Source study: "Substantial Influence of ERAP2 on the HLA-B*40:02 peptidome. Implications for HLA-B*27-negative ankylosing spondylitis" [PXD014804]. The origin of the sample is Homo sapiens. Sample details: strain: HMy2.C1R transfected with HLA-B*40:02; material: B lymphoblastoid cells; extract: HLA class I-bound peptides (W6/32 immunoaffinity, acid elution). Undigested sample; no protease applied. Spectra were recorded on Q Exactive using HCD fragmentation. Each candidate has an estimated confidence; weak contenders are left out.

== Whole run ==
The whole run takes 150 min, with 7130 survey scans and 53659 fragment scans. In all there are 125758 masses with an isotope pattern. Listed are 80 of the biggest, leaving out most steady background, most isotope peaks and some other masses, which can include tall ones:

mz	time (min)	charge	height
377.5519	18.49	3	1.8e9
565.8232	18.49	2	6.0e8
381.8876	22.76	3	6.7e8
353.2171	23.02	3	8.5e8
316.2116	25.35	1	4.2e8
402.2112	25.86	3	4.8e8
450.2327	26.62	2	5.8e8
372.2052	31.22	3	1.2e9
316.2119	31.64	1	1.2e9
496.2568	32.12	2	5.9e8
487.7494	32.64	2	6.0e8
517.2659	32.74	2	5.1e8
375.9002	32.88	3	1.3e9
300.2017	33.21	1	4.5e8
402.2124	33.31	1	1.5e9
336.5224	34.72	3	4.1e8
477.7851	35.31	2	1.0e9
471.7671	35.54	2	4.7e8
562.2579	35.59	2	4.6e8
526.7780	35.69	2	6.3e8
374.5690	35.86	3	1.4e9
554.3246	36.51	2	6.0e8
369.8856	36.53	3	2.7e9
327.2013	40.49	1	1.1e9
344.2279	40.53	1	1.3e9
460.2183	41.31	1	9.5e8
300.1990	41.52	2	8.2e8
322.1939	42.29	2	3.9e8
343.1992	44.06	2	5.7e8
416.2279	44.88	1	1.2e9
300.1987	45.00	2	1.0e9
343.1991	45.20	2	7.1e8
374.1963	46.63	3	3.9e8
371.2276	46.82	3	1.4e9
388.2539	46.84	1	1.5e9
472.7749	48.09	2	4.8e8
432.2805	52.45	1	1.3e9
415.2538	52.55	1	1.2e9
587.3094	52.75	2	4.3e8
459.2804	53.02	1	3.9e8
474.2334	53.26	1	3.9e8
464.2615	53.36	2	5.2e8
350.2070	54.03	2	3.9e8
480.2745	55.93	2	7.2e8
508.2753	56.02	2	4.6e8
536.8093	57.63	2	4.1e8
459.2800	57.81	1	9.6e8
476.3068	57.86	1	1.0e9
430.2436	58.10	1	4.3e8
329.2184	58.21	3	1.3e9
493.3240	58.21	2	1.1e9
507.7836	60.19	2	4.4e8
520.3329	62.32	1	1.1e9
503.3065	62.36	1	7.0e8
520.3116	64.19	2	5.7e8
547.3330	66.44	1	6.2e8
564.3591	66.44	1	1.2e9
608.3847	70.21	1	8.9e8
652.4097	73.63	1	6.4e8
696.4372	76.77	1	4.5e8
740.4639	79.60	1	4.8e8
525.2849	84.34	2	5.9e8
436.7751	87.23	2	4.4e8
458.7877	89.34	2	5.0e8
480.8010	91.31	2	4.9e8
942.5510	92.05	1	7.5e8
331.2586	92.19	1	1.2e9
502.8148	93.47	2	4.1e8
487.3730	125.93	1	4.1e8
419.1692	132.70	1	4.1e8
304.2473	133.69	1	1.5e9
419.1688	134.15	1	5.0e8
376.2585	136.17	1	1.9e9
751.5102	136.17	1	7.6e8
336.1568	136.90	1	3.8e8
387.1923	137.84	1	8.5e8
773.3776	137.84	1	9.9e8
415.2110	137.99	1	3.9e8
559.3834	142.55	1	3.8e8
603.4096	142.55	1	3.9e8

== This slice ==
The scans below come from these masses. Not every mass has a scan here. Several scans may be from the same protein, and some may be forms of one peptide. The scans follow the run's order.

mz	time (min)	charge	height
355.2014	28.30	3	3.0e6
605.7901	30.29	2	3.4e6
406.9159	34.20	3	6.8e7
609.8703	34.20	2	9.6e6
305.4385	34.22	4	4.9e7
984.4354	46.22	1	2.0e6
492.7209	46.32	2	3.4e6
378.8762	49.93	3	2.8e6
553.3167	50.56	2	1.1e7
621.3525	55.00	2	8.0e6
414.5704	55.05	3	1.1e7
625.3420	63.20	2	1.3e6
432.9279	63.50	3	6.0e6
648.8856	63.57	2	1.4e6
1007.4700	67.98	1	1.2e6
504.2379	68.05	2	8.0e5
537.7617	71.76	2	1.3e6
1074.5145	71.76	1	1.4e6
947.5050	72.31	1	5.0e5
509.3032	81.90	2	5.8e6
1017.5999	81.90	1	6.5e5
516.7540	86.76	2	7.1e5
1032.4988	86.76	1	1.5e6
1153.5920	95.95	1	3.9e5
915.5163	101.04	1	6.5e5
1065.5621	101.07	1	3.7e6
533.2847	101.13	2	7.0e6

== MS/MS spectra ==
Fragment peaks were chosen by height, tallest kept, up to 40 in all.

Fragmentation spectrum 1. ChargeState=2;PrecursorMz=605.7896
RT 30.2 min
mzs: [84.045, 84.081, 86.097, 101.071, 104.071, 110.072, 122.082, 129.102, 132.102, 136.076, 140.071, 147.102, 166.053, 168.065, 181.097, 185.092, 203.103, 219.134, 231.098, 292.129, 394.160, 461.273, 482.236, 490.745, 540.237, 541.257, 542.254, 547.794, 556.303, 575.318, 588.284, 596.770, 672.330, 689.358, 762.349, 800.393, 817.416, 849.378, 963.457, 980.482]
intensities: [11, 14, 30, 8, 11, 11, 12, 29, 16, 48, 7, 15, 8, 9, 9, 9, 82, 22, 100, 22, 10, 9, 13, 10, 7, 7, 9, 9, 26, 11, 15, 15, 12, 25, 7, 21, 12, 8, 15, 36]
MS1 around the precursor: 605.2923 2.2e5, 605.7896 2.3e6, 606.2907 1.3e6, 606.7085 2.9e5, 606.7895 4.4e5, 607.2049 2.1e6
Marked peaks: y(1) +L = 132.102, y(2) +S = 219.134, y(4) +KN = 461.273, y(5) +N = 575.318, y(6) +N = 689.358, y(7) +Q = 817.416, y(8) +Y = 980.482, y(8)^2+ = 490.745, b(2) +TE = 231.098, b(3) +Y = 394.160, b(9)^2+ = 540.237, y(6)-NH3 = 672.330, y(7)-NH3 = 800.393, y(8)-NH3 = 963.457, a(2) = 203.103, internal YQ = 292.129, imm(E-H2O) = 84.045, imm(K-NH3) = 84.081, imm(L/I) = 86.097, imm(Q) = 101.071, imm(Y) = 136.076
Best hit: TEYQNNKNSL
Confidence in the match: 0.99
Other possibilities: nothing close
Source protein: COMM domain-containing protein 3 (COMMD3, Q9UBI1)

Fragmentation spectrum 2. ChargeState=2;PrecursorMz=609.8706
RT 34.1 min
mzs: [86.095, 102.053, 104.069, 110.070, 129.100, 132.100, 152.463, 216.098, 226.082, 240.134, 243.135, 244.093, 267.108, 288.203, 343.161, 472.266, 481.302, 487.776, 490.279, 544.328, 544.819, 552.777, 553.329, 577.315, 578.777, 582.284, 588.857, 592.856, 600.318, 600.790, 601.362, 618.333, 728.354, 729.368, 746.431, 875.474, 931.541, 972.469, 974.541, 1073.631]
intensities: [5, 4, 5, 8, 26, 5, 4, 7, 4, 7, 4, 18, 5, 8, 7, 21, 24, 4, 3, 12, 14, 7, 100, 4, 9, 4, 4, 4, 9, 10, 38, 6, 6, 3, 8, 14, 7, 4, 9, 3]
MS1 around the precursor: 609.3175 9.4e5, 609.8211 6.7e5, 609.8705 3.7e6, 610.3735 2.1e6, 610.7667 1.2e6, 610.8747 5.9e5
Marked peaks: y(1) +L = 132.100, y(2) +R = 288.203, y(7)^2+ = 481.302, b(7) = 931.541, b(8)^2+ +R = 544.328, b(2)-H2O = 240.134, precursor-NH3^2+ = 601.362, imm(L/I) = 86.095
Best hit: KEKLFRERL
Confidence in the match: 0.90
Other possibilities: nothing close
Source protein: Breast cancer metastasis-suppressor 1 (BRMS1, Q9HCU9)

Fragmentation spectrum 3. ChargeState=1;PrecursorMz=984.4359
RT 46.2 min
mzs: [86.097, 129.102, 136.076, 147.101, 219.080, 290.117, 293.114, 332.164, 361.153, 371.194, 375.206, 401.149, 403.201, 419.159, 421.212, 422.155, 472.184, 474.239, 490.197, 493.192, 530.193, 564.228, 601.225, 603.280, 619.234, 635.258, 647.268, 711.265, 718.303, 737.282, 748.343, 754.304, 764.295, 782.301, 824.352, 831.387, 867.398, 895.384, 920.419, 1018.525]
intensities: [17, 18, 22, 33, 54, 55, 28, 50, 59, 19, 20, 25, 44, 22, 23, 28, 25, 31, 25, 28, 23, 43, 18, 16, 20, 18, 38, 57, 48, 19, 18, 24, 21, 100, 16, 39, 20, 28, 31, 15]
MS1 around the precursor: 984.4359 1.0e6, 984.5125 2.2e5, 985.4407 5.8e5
Marked peaks: y(4) = 421.212, b(2) +YE = 293.114, b(3) +E = 422.155, b(4) +A = 493.192, b(5) +A = 564.228, b(6) +M(+15.99) = 711.265, b(7) +A = 782.301, b(8) +I = 895.384, y(4)-H2O = 403.201, b(6)-CH4SO = 647.268, b(7)-CH4SO = 718.303, b(7)-H2O = 764.295, b(8)-CH4SO = 831.387, a(7) = 754.304, internal AAM(+15.99) = 290.117, internal M(+15.99)AI = 332.164, internal AAM(+15.99)A = 361.153, internal EAAM(+15.99) = 419.159, imm(L/I) = 86.097, imm(Y) = 136.076
Best hit: YEEAAM(+15.99)AIA
Confidence in the match: 0.99
Other possibilities: nothing close
Source protein: ELAV-like protein 1 (ELAVL1, Q15717)

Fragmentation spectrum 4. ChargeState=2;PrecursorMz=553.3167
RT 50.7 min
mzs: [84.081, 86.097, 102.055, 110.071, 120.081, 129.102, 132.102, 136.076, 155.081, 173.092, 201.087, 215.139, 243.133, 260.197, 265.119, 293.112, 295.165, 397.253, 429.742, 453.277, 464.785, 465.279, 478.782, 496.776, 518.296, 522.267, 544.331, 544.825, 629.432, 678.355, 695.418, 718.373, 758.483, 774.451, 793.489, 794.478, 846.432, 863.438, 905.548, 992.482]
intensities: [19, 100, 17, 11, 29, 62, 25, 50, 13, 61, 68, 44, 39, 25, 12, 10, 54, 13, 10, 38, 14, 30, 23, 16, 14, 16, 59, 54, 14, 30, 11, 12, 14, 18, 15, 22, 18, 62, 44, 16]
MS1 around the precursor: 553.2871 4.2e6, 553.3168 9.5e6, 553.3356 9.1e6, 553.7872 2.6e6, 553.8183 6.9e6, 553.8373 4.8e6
Marked peaks: y(1) +L = 132.102, y(2) +K = 260.197, y(5) +KIQ = 629.432, y(6) +E = 758.483, y(7) +F = 905.548, y(7)^2+ = 453.277, b(2) +AE = 201.087, b(6) = 718.373, b(7) +Q = 846.432, a(2) = 173.092, internal FEKI = 518.296, imm(K-NH3) = 84.081, imm(L/I) = 86.097, imm(E) = 102.055, imm(F) = 120.081
Best hit: AEFEKIQKL
Confidence in the match: 0.99
Other possibilities: nothing close
Source protein: Protein mono-ADP-ribosyltransferase PARP16 (PARP16, Q8N5Y8)

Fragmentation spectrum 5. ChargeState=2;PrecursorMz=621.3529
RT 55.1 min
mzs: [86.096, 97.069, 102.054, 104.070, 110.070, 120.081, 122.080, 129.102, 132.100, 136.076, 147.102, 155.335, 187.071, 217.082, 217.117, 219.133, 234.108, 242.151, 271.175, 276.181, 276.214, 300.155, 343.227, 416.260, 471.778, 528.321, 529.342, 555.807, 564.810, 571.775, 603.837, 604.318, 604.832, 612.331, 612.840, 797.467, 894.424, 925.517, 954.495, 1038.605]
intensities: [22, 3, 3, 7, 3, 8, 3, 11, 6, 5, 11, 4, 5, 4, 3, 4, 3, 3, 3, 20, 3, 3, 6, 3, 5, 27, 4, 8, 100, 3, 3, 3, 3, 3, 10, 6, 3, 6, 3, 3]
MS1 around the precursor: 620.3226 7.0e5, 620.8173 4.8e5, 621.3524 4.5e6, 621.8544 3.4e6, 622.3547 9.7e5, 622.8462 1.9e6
Marked peaks: y(1) +L = 132.100, y(3) +QR = 416.260, y(4) +I = 529.342, y(5)^2+ +R = 343.227, y(7)^2+ +QE = 471.778, y(8)^2+ +L = 528.321, b(2) +GE = 187.071, b(3) +L = 300.155, b(8) = 954.495, b(9)^2+ +R = 555.807, y(2)-NH3 = 271.175, y(6)-NH3 = 797.467, y(7)-NH3 = 925.517, y(8)-NH3 = 1038.605, precursor-NH3^2+ = 612.840, imm(L/I) = 86.096, imm(E) = 102.054
Best hit: GELQERIQRL
Confidence in the match: 0.99
Other possibilities: nothing close
Source protein: Breast cancer metastasis-suppressor 1 (BRMS1, Q9HCU9)

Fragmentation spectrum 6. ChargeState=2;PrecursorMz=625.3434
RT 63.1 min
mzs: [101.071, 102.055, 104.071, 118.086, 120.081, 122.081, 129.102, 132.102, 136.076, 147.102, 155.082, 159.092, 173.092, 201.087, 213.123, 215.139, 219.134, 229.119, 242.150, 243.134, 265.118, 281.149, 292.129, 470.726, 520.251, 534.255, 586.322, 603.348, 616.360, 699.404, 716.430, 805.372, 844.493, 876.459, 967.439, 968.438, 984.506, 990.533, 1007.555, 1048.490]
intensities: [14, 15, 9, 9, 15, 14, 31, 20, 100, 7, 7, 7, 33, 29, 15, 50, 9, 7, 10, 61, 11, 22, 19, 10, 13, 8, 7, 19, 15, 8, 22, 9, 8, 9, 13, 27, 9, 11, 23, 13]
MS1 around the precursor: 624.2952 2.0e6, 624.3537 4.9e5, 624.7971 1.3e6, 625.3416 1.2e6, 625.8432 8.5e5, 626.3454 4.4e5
Marked peaks: y(1) +L = 132.102, y(5) = 603.348, y(6) +I = 716.430, y(7) +Q = 844.493, y(8) +Y = 1007.555, b(2) +LE = 243.134, b(4) +YQ = 534.255, b(8) = 990.533, y(2)-H2O = 242.150, y(5)-NH3 = 586.322, y(6)-NH3 = 699.404, a(2) = 215.139, internal YQ = 292.129, imm(Q) = 101.071, imm(E) = 102.055, imm(Y) = 136.076
Best hit: LEYQIKTNQL
Confidence in the match: 0.99
Other possibilities: nothing close
Source protein: COMM domain-containing protein 3 (COMMD3, Q9UBI1)

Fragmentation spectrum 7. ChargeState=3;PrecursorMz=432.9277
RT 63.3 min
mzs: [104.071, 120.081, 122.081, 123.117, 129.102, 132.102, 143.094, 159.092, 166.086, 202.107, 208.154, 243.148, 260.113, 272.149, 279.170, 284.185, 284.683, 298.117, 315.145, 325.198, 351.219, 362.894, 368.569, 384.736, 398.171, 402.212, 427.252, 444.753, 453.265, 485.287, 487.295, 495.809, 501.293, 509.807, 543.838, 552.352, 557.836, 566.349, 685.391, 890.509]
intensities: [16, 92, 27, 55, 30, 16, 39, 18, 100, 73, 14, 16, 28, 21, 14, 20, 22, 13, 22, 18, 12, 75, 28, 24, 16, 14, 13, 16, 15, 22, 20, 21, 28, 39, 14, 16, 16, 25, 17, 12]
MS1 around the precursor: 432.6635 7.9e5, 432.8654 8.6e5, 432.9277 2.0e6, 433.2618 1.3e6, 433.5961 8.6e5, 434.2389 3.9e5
Marked peaks: y(1) +F = 166.086, y(2) +L = 279.170, b(7)^2+ = 453.265, b(8)^2+ +I = 509.807, b(9)^2+ +L = 566.349, b(7)-NH3^2+ = 444.753, b(8)-NH3^2+ = 501.293, b(9)-NH3^2+ = 557.836, precursor-NH3^3+ = 427.252, imm(F) = 120.081
Best hit: KEYRSKLILF
Confidence in the match: 0.90
Other possibilities: nothing close
Source protein: Large ribosomal subunit protein eL13 (RPL13, P26373)

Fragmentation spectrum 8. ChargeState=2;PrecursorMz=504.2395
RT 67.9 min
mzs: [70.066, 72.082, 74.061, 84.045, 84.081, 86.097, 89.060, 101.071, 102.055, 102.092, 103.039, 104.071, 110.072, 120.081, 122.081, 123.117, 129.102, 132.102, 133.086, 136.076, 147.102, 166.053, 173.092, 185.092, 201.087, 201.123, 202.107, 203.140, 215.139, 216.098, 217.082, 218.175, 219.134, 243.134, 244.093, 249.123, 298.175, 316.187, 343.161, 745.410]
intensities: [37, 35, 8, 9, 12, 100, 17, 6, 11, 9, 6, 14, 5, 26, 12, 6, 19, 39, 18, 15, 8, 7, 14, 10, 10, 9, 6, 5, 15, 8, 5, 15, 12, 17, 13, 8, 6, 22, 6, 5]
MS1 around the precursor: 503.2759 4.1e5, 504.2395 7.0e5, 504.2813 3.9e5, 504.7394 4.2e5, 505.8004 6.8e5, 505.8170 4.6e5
Marked peaks: y(1) +L = 132.102, y(2) +S = 219.134, y(3) +P = 316.187, b(2) +NE = 244.093, b(3) +V = 343.161, y(2)-H2O = 201.123, y(3)-H2O = 298.175, a(2) = 216.098, internal PS = 185.092, imm(P) = 70.066, imm(V) = 72.082, imm(E-H2O) = 84.045, imm(L/I) = 86.097, imm(E) = 102.055, imm(Y) = 136.076
Best hit: NEVDYAPSL
Confidence in the match: 0.99
Other possibilities: nothing close
Source protein: CDAN1-interacting nuclease 1 (CDIN1, Q9Y2V0)

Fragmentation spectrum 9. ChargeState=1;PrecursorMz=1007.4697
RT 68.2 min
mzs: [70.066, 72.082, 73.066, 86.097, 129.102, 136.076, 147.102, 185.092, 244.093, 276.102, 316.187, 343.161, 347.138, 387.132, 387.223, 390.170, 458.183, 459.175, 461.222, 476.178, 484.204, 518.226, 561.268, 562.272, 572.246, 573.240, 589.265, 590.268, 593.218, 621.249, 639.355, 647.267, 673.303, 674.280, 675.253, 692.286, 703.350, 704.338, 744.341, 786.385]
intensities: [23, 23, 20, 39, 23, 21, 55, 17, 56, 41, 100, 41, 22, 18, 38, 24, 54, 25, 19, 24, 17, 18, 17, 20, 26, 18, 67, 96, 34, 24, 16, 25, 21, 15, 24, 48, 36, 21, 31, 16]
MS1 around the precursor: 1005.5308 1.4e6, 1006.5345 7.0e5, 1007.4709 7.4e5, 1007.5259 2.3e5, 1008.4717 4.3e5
Same neutral mass as scan 8, in a different charge state and at about the same time. Shared peaks include that scan's b(2), b(3) and y(3).
Marked peaks: y(3) +PSL = 316.187, y(4) +A = 387.223, b(2) +NE = 244.093, b(3) +V = 343.161, b(4) +D = 458.183, b(5) +Y = 621.249, b(6) +A = 692.286, b(6)-H2O = 674.280, b(6)-NH3 = 675.253, imm(P) = 70.066, imm(V) = 72.082, imm(L/I) = 86.097, imm(Y) = 136.076
Best hit: NEVDYAPSL
Confidence in the match: 0.99
Other possibilities: nothing close
Source protein: CDAN1-interacting nuclease 1 (CDIN1, Q9Y2V0)

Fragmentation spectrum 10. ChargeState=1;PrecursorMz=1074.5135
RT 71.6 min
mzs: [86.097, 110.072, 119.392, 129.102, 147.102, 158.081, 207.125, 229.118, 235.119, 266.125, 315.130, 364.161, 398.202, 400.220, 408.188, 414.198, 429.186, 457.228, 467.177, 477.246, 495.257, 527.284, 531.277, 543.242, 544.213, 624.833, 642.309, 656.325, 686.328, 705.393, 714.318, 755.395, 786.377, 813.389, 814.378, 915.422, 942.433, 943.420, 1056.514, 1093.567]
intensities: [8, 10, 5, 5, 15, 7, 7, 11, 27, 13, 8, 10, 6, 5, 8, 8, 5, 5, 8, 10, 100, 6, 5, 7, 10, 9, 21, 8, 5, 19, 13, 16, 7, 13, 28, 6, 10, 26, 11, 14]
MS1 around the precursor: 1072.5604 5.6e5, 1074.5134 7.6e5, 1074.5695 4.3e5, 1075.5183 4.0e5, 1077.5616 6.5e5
Marked peaks: y(3) +HEL = 398.202, y(4) +P = 495.257, y(6) +PL = 705.393, b(4) = 467.177, b(7) +LPH = 814.378, b(8) +E = 943.420, y(4)-H2O = 477.246, a(7) = 786.377, a(8) = 915.422, precursor-H2O = 1056.514, internal PH-CO = 207.125, internal PH = 235.119, internal PHE = 364.161, imm(L/I) = 86.097, imm(H) = 110.072
Best hit: (-17.03)-QEEPLPHEL
Confidence in the match: 0.99
Other possibilities: nothing close
Source protein: Germinal-center associated nuclear protein (MCM3AP, O60318)

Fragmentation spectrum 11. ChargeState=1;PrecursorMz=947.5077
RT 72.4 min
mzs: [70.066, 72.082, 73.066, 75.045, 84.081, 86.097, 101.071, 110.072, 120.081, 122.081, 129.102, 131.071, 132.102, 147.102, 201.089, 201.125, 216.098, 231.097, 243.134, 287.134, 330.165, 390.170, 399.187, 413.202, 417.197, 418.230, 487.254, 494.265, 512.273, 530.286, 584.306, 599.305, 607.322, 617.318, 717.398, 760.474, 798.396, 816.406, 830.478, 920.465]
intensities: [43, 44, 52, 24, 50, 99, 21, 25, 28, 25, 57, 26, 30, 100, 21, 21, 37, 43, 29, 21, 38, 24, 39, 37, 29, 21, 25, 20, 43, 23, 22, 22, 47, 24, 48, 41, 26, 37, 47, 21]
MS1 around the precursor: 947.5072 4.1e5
Marked peaks: y(1) +L = 132.102, y(4) +SQA = 418.230, b(2) +TE = 231.097, b(3) +V = 330.165, b(4) +S = 417.197, b(5) +L = 530.286, b(6) +S = 617.318, b(8) +QA = 816.406, b(4)-H2O = 399.187, b(5)-H2O = 512.273, b(6)-H2O = 599.305, b(8)-H2O = 798.396, internal SQA = 287.134, imm(V) = 72.082, imm(L/I) = 86.097, imm(Q) = 101.071
Best hit: TEVSLSQAL
Confidence in the match: 0.99
Other possibilities: nothing close
Source protein: Nuclear receptor coactivator 5 (NCOA5, Q9HCD5)

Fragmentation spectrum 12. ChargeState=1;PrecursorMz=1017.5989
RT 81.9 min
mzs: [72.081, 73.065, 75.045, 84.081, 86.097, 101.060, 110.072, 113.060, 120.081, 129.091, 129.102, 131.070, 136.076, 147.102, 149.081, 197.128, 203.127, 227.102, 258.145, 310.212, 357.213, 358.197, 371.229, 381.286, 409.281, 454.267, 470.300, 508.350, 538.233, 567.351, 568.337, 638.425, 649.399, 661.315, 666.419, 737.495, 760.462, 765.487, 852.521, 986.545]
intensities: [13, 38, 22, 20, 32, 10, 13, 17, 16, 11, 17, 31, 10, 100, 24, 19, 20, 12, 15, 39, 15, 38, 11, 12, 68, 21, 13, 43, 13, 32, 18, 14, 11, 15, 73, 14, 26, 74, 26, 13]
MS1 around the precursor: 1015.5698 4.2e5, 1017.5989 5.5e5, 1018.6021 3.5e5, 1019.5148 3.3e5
Marked peaks: y(7) = 760.462, b(2) +KE = 258.145, b(4) +PV = 454.267, b(5) +L = 567.351, b(6) +V = 666.419, b(7) +V = 765.487, b(8) +S = 852.521, b(6)-NH3 = 649.399, a(6) = 638.425, a(7) = 737.495, internal PVL = 310.212, internal PVLV = 409.281, internal PVLVV = 508.350, imm(V) = 72.081, imm(K-NH3) = 84.081, imm(L/I) = 86.097, imm(F) = 120.081
Best hit: KEPVLVVSF
Confidence in the match: 0.99
Other possibilities: nothing close
Source protein: NADH dehydrogenase [ubiquinone] 1 alpha subcomplex subunit 3 (NDUFA3, O95167)

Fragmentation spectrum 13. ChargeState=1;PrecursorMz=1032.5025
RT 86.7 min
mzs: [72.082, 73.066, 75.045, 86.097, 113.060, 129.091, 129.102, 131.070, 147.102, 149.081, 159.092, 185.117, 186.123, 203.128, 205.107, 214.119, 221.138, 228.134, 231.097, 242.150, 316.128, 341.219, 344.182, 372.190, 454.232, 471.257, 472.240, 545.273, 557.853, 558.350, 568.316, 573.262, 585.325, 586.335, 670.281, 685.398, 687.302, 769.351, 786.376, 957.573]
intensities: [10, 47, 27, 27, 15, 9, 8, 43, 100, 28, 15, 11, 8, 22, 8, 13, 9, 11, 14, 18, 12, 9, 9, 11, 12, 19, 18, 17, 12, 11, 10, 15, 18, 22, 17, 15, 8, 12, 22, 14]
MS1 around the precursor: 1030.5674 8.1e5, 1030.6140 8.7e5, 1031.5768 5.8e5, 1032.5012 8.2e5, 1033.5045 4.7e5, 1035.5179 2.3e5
Marked peaks: b(2) +WE = 316.128, b(5) +SGI = 573.262, b(6) +N = 687.302, b(7) +V = 786.376, b(6)-NH3 = 670.281, b(7)-NH3 = 769.351, a(5) = 545.273, imm(V) = 72.082, imm(L/I) = 86.097, imm(W) = 159.092
Best hit: WESGINVDL
Confidence in the match: 0.99
Other possibilities: nothing close
Source protein: Zinc transporter ZIP6 (SLC39A6, Q13433)

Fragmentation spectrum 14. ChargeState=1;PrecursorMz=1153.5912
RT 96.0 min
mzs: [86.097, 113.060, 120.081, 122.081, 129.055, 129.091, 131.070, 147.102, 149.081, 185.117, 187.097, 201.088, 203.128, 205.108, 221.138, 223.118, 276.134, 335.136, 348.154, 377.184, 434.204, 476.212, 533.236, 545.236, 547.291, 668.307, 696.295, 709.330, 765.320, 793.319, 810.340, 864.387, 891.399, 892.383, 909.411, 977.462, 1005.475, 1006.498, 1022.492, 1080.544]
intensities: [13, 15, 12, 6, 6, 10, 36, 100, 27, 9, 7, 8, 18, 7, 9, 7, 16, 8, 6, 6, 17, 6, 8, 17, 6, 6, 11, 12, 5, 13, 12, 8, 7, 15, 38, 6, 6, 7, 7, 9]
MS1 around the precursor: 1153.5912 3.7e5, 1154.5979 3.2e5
Marked peaks: b(2) +AE = 201.088, b(3) +F = 348.154, b(4) +Q = 476.212, b(5) +G = 533.236, b(6) +Y = 696.295, b(7) +N = 810.340, b(8) +V = 909.411, b(9) +L = 1022.492, b(7)-NH3 = 793.319, b(8)-H2O = 891.399, b(8)-NH3 = 892.383, b(9)-NH3 = 1005.475, a(6) = 668.307, internal GYN = 335.136, internal YNV = 377.184, internal GYNV = 434.204, imm(L/I) = 86.097, imm(F) = 120.081
Best hit: AEFQGYNVLL
Confidence in the match: 0.99
Other possibilities: nothing close
Source protein: Germinal-center associated nuclear protein (MCM3AP, O60318)

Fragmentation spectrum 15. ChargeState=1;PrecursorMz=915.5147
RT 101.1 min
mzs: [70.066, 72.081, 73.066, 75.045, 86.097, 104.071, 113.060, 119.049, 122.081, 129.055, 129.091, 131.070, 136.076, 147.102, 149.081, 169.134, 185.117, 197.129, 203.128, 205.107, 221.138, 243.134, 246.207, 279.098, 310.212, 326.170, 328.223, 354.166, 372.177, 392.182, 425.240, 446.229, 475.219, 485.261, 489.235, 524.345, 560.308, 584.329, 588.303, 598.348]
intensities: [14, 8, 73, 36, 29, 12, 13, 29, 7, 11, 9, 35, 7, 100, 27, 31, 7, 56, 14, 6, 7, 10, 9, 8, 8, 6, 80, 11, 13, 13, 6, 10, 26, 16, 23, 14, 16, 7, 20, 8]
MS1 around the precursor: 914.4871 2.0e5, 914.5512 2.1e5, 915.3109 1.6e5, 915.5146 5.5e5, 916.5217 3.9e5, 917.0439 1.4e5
Marked peaks: y(3) +PVI = 328.223, y(5) +PV = 524.345, b(2) +YD = 279.098, b(3) +L = 392.182, b(4) +P = 489.235, b(5) +V = 588.303, y(3)-H2O = 310.212, a(5) = 560.308, internal DLP = 326.170, internal DLPV = 425.240, imm(P) = 70.066, imm(V) = 72.081, imm(L/I) = 86.097, imm(Y) = 136.076
Best hit: YDLPVPVI
Confidence in the match: 0.90
Other possibilities: nothing close
Source protein: Dihydroxyacetone phosphate acyltransferase (GNPAT, O15228)

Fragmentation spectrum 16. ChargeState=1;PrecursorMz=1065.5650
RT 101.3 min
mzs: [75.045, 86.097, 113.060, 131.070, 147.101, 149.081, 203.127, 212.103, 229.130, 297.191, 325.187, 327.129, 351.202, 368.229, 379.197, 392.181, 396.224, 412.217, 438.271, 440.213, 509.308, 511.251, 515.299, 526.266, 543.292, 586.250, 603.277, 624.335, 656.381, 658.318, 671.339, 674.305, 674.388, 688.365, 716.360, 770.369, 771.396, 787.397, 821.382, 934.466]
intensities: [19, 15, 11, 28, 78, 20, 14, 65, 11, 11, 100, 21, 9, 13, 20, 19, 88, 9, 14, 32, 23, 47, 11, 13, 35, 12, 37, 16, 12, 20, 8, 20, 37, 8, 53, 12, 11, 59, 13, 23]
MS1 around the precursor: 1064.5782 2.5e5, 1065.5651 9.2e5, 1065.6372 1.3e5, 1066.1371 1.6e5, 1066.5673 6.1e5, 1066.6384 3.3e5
Marked peaks: y(6) = 674.388, b(3) +IYD = 392.181, b(5) +PN = 603.277, b(6) +L = 716.360, b(7) +A = 787.397, b(8) +F = 934.466, y(7)-H2O = 771.396, b(5)-NH3 = 586.250, b(7)-NH3 = 770.369, a(6) = 688.365, internal PNL = 325.187, internal DPN = 327.129, internal PNLA = 396.224, internal DPNL = 440.213, internal PNLAF = 543.292, imm(L/I) = 86.097
Best hit: IYDPNLAFL
Confidence in the match: 0.95
Other possibilities: nothing close
Source protein: 1-phosphatidylinositol 4,5-bisphosphate phosphodiesterase gamma-2 (PLCG2, P16885)

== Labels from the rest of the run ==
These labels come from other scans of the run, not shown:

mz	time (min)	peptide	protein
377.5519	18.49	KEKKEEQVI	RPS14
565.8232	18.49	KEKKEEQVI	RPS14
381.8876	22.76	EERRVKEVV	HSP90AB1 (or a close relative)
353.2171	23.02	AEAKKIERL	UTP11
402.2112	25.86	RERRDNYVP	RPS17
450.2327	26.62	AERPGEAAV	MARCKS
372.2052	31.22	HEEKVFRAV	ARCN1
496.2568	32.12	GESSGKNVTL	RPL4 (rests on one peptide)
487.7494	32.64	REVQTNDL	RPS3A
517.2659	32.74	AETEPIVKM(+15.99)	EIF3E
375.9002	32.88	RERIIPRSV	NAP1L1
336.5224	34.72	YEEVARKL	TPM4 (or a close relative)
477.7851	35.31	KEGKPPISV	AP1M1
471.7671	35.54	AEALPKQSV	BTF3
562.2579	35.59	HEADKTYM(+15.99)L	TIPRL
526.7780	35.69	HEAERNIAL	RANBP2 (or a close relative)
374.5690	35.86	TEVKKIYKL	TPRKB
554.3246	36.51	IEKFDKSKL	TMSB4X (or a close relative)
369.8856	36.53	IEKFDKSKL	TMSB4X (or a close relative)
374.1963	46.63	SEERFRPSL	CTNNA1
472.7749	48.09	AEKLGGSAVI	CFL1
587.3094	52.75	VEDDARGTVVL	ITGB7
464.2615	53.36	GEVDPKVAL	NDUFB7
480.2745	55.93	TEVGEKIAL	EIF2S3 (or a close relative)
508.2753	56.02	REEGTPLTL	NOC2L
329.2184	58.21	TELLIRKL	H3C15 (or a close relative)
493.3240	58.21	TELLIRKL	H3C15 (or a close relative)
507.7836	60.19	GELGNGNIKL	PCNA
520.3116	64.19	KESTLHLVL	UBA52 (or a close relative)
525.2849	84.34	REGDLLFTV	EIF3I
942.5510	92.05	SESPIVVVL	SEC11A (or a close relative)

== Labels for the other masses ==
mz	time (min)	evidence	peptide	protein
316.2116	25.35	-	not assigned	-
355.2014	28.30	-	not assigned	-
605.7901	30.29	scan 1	TEYQNNKNSL	COMMD3
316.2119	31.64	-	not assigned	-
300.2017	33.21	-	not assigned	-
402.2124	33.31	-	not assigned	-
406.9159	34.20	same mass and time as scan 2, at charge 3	KEKLFRERL	BRMS1
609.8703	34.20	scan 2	KEKLFRERL	BRMS1
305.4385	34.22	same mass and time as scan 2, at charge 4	KEKLFRERL	BRMS1
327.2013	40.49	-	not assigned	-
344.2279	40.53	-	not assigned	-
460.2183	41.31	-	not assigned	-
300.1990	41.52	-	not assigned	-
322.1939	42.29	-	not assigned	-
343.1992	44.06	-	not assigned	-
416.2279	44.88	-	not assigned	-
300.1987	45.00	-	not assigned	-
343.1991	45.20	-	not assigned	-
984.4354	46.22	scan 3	YEEAAM(+15.99)AIA	ELAVL1
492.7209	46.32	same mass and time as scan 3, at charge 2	YEEAAM(+15.99)AIA	ELAVL1
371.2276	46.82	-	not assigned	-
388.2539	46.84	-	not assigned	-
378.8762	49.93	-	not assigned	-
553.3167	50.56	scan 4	AEFEKIQKL	PARP16
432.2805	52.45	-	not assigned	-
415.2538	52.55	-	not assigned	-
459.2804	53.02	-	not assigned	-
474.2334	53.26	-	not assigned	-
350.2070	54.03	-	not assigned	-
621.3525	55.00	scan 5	GELQERIQRL	BRMS1
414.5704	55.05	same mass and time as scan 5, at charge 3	GELQERIQRL	BRMS1
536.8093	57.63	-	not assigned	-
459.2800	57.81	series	likely a PEG-type polymer or detergent, one of a series 44.026 Da apart in neutral mass	-
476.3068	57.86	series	likely a PEG-type polymer or detergent, one of a series 44.026 Da apart in neutral mass	-
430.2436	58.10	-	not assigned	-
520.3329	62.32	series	likely a PEG-type polymer or detergent, one of a series 44.026 Da apart in neutral mass	-
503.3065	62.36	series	likely a PEG-type polymer or detergent, one of a series 44.026 Da apart in neutral mass	-
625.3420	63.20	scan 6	LEYQIKTNQL	COMMD3
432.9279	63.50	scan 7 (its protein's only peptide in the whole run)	KEYRSKLILF	RPL13 (rests on one peptide)
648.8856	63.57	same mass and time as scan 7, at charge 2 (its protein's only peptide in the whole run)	KEYRSKLILF	RPL13 (rests on one peptide)
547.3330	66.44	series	likely a PEG-type polymer or detergent, one of a series 44.026 Da apart in neutral mass	-
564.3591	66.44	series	likely a PEG-type polymer or detergent, one of a series 44.026 Da apart in neutral mass	-
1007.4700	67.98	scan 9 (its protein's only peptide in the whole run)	NEVDYAPSL	CDIN1 (rests on one peptide)
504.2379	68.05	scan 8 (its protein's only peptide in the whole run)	NEVDYAPSL	CDIN1 (rests on one peptide)
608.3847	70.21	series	likely a PEG-type polymer or detergent, one of a series 44.026 Da apart in neutral mass	-
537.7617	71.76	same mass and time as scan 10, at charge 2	(-17.03)-QEEPLPHEL	MCM3AP
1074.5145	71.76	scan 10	(-17.03)-QEEPLPHEL	MCM3AP
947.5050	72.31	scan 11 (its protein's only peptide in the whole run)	TEVSLSQAL	NCOA5 (rests on one peptide)
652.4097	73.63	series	likely a PEG-type polymer or detergent, one of a series 44.026 Da apart in neutral mass	-
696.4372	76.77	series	likely a PEG-type polymer or detergent, one of a series 44.026 Da apart in neutral mass	-
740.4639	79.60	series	likely a PEG-type polymer or detergent, one of a series 44.026 Da apart in neutral mass	-
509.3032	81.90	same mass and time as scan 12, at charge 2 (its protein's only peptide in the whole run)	KEPVLVVSF	NDUFA3 (rests on one peptide)
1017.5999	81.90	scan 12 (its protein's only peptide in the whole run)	KEPVLVVSF	NDUFA3 (rests on one peptide)
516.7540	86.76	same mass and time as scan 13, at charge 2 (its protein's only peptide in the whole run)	WESGINVDL	SLC39A6 (rests on one peptide)
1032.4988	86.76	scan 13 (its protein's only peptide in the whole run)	WESGINVDL	SLC39A6 (rests on one peptide)
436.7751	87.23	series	likely a PEG-type polymer or detergent, one of a series 44.026 Da apart in neutral mass	-
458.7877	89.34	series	likely a PEG-type polymer or detergent, one of a series 44.026 Da apart in neutral mass	-
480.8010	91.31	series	likely a PEG-type polymer or detergent, one of a series 44.026 Da apart in neutral mass	-
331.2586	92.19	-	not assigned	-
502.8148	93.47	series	likely a PEG-type polymer or detergent, one of a series 44.026 Da apart in neutral mass	-
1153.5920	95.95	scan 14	AEFQGYNVLL	MCM3AP
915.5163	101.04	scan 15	YDLPVPVI	GNPAT
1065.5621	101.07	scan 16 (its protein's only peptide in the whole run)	IYDPNLAFL	PLCG2 (rests on one peptide)
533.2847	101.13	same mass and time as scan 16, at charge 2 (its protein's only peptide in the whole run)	IYDPNLAFL	PLCG2 (rests on one peptide)
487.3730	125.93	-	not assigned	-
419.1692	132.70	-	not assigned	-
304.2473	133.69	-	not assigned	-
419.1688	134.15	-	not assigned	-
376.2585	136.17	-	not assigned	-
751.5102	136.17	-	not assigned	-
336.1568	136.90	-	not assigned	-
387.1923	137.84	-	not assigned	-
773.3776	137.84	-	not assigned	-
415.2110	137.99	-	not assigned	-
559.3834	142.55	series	likely a PEG-type polymer or detergent, one of a series 44.026 Da apart in neutral mass	-
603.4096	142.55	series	likely a PEG-type polymer or detergent, one of a series 44.026 Da apart in neutral mass	-

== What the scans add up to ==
- Scans 1 and 6: 2 peptides of COMM domain-containing protein 3 (COMMD3, Q9UBI1). These scans cover residues 102-111 and 132-141 of its 195 residues.
- Scans 2 and 5: 2 peptides of Breast cancer metastasis-suppressor 1 (BRMS1, Q9HCU9). These scans cover residues 75-83 and 158-167 of its 246 residues.
- Scans 10 and 14: 2 peptides of Germinal-center associated nuclear protein (MCM3AP, O60318). These scans cover residues 683-691 and 804-813 of its 1980 residues.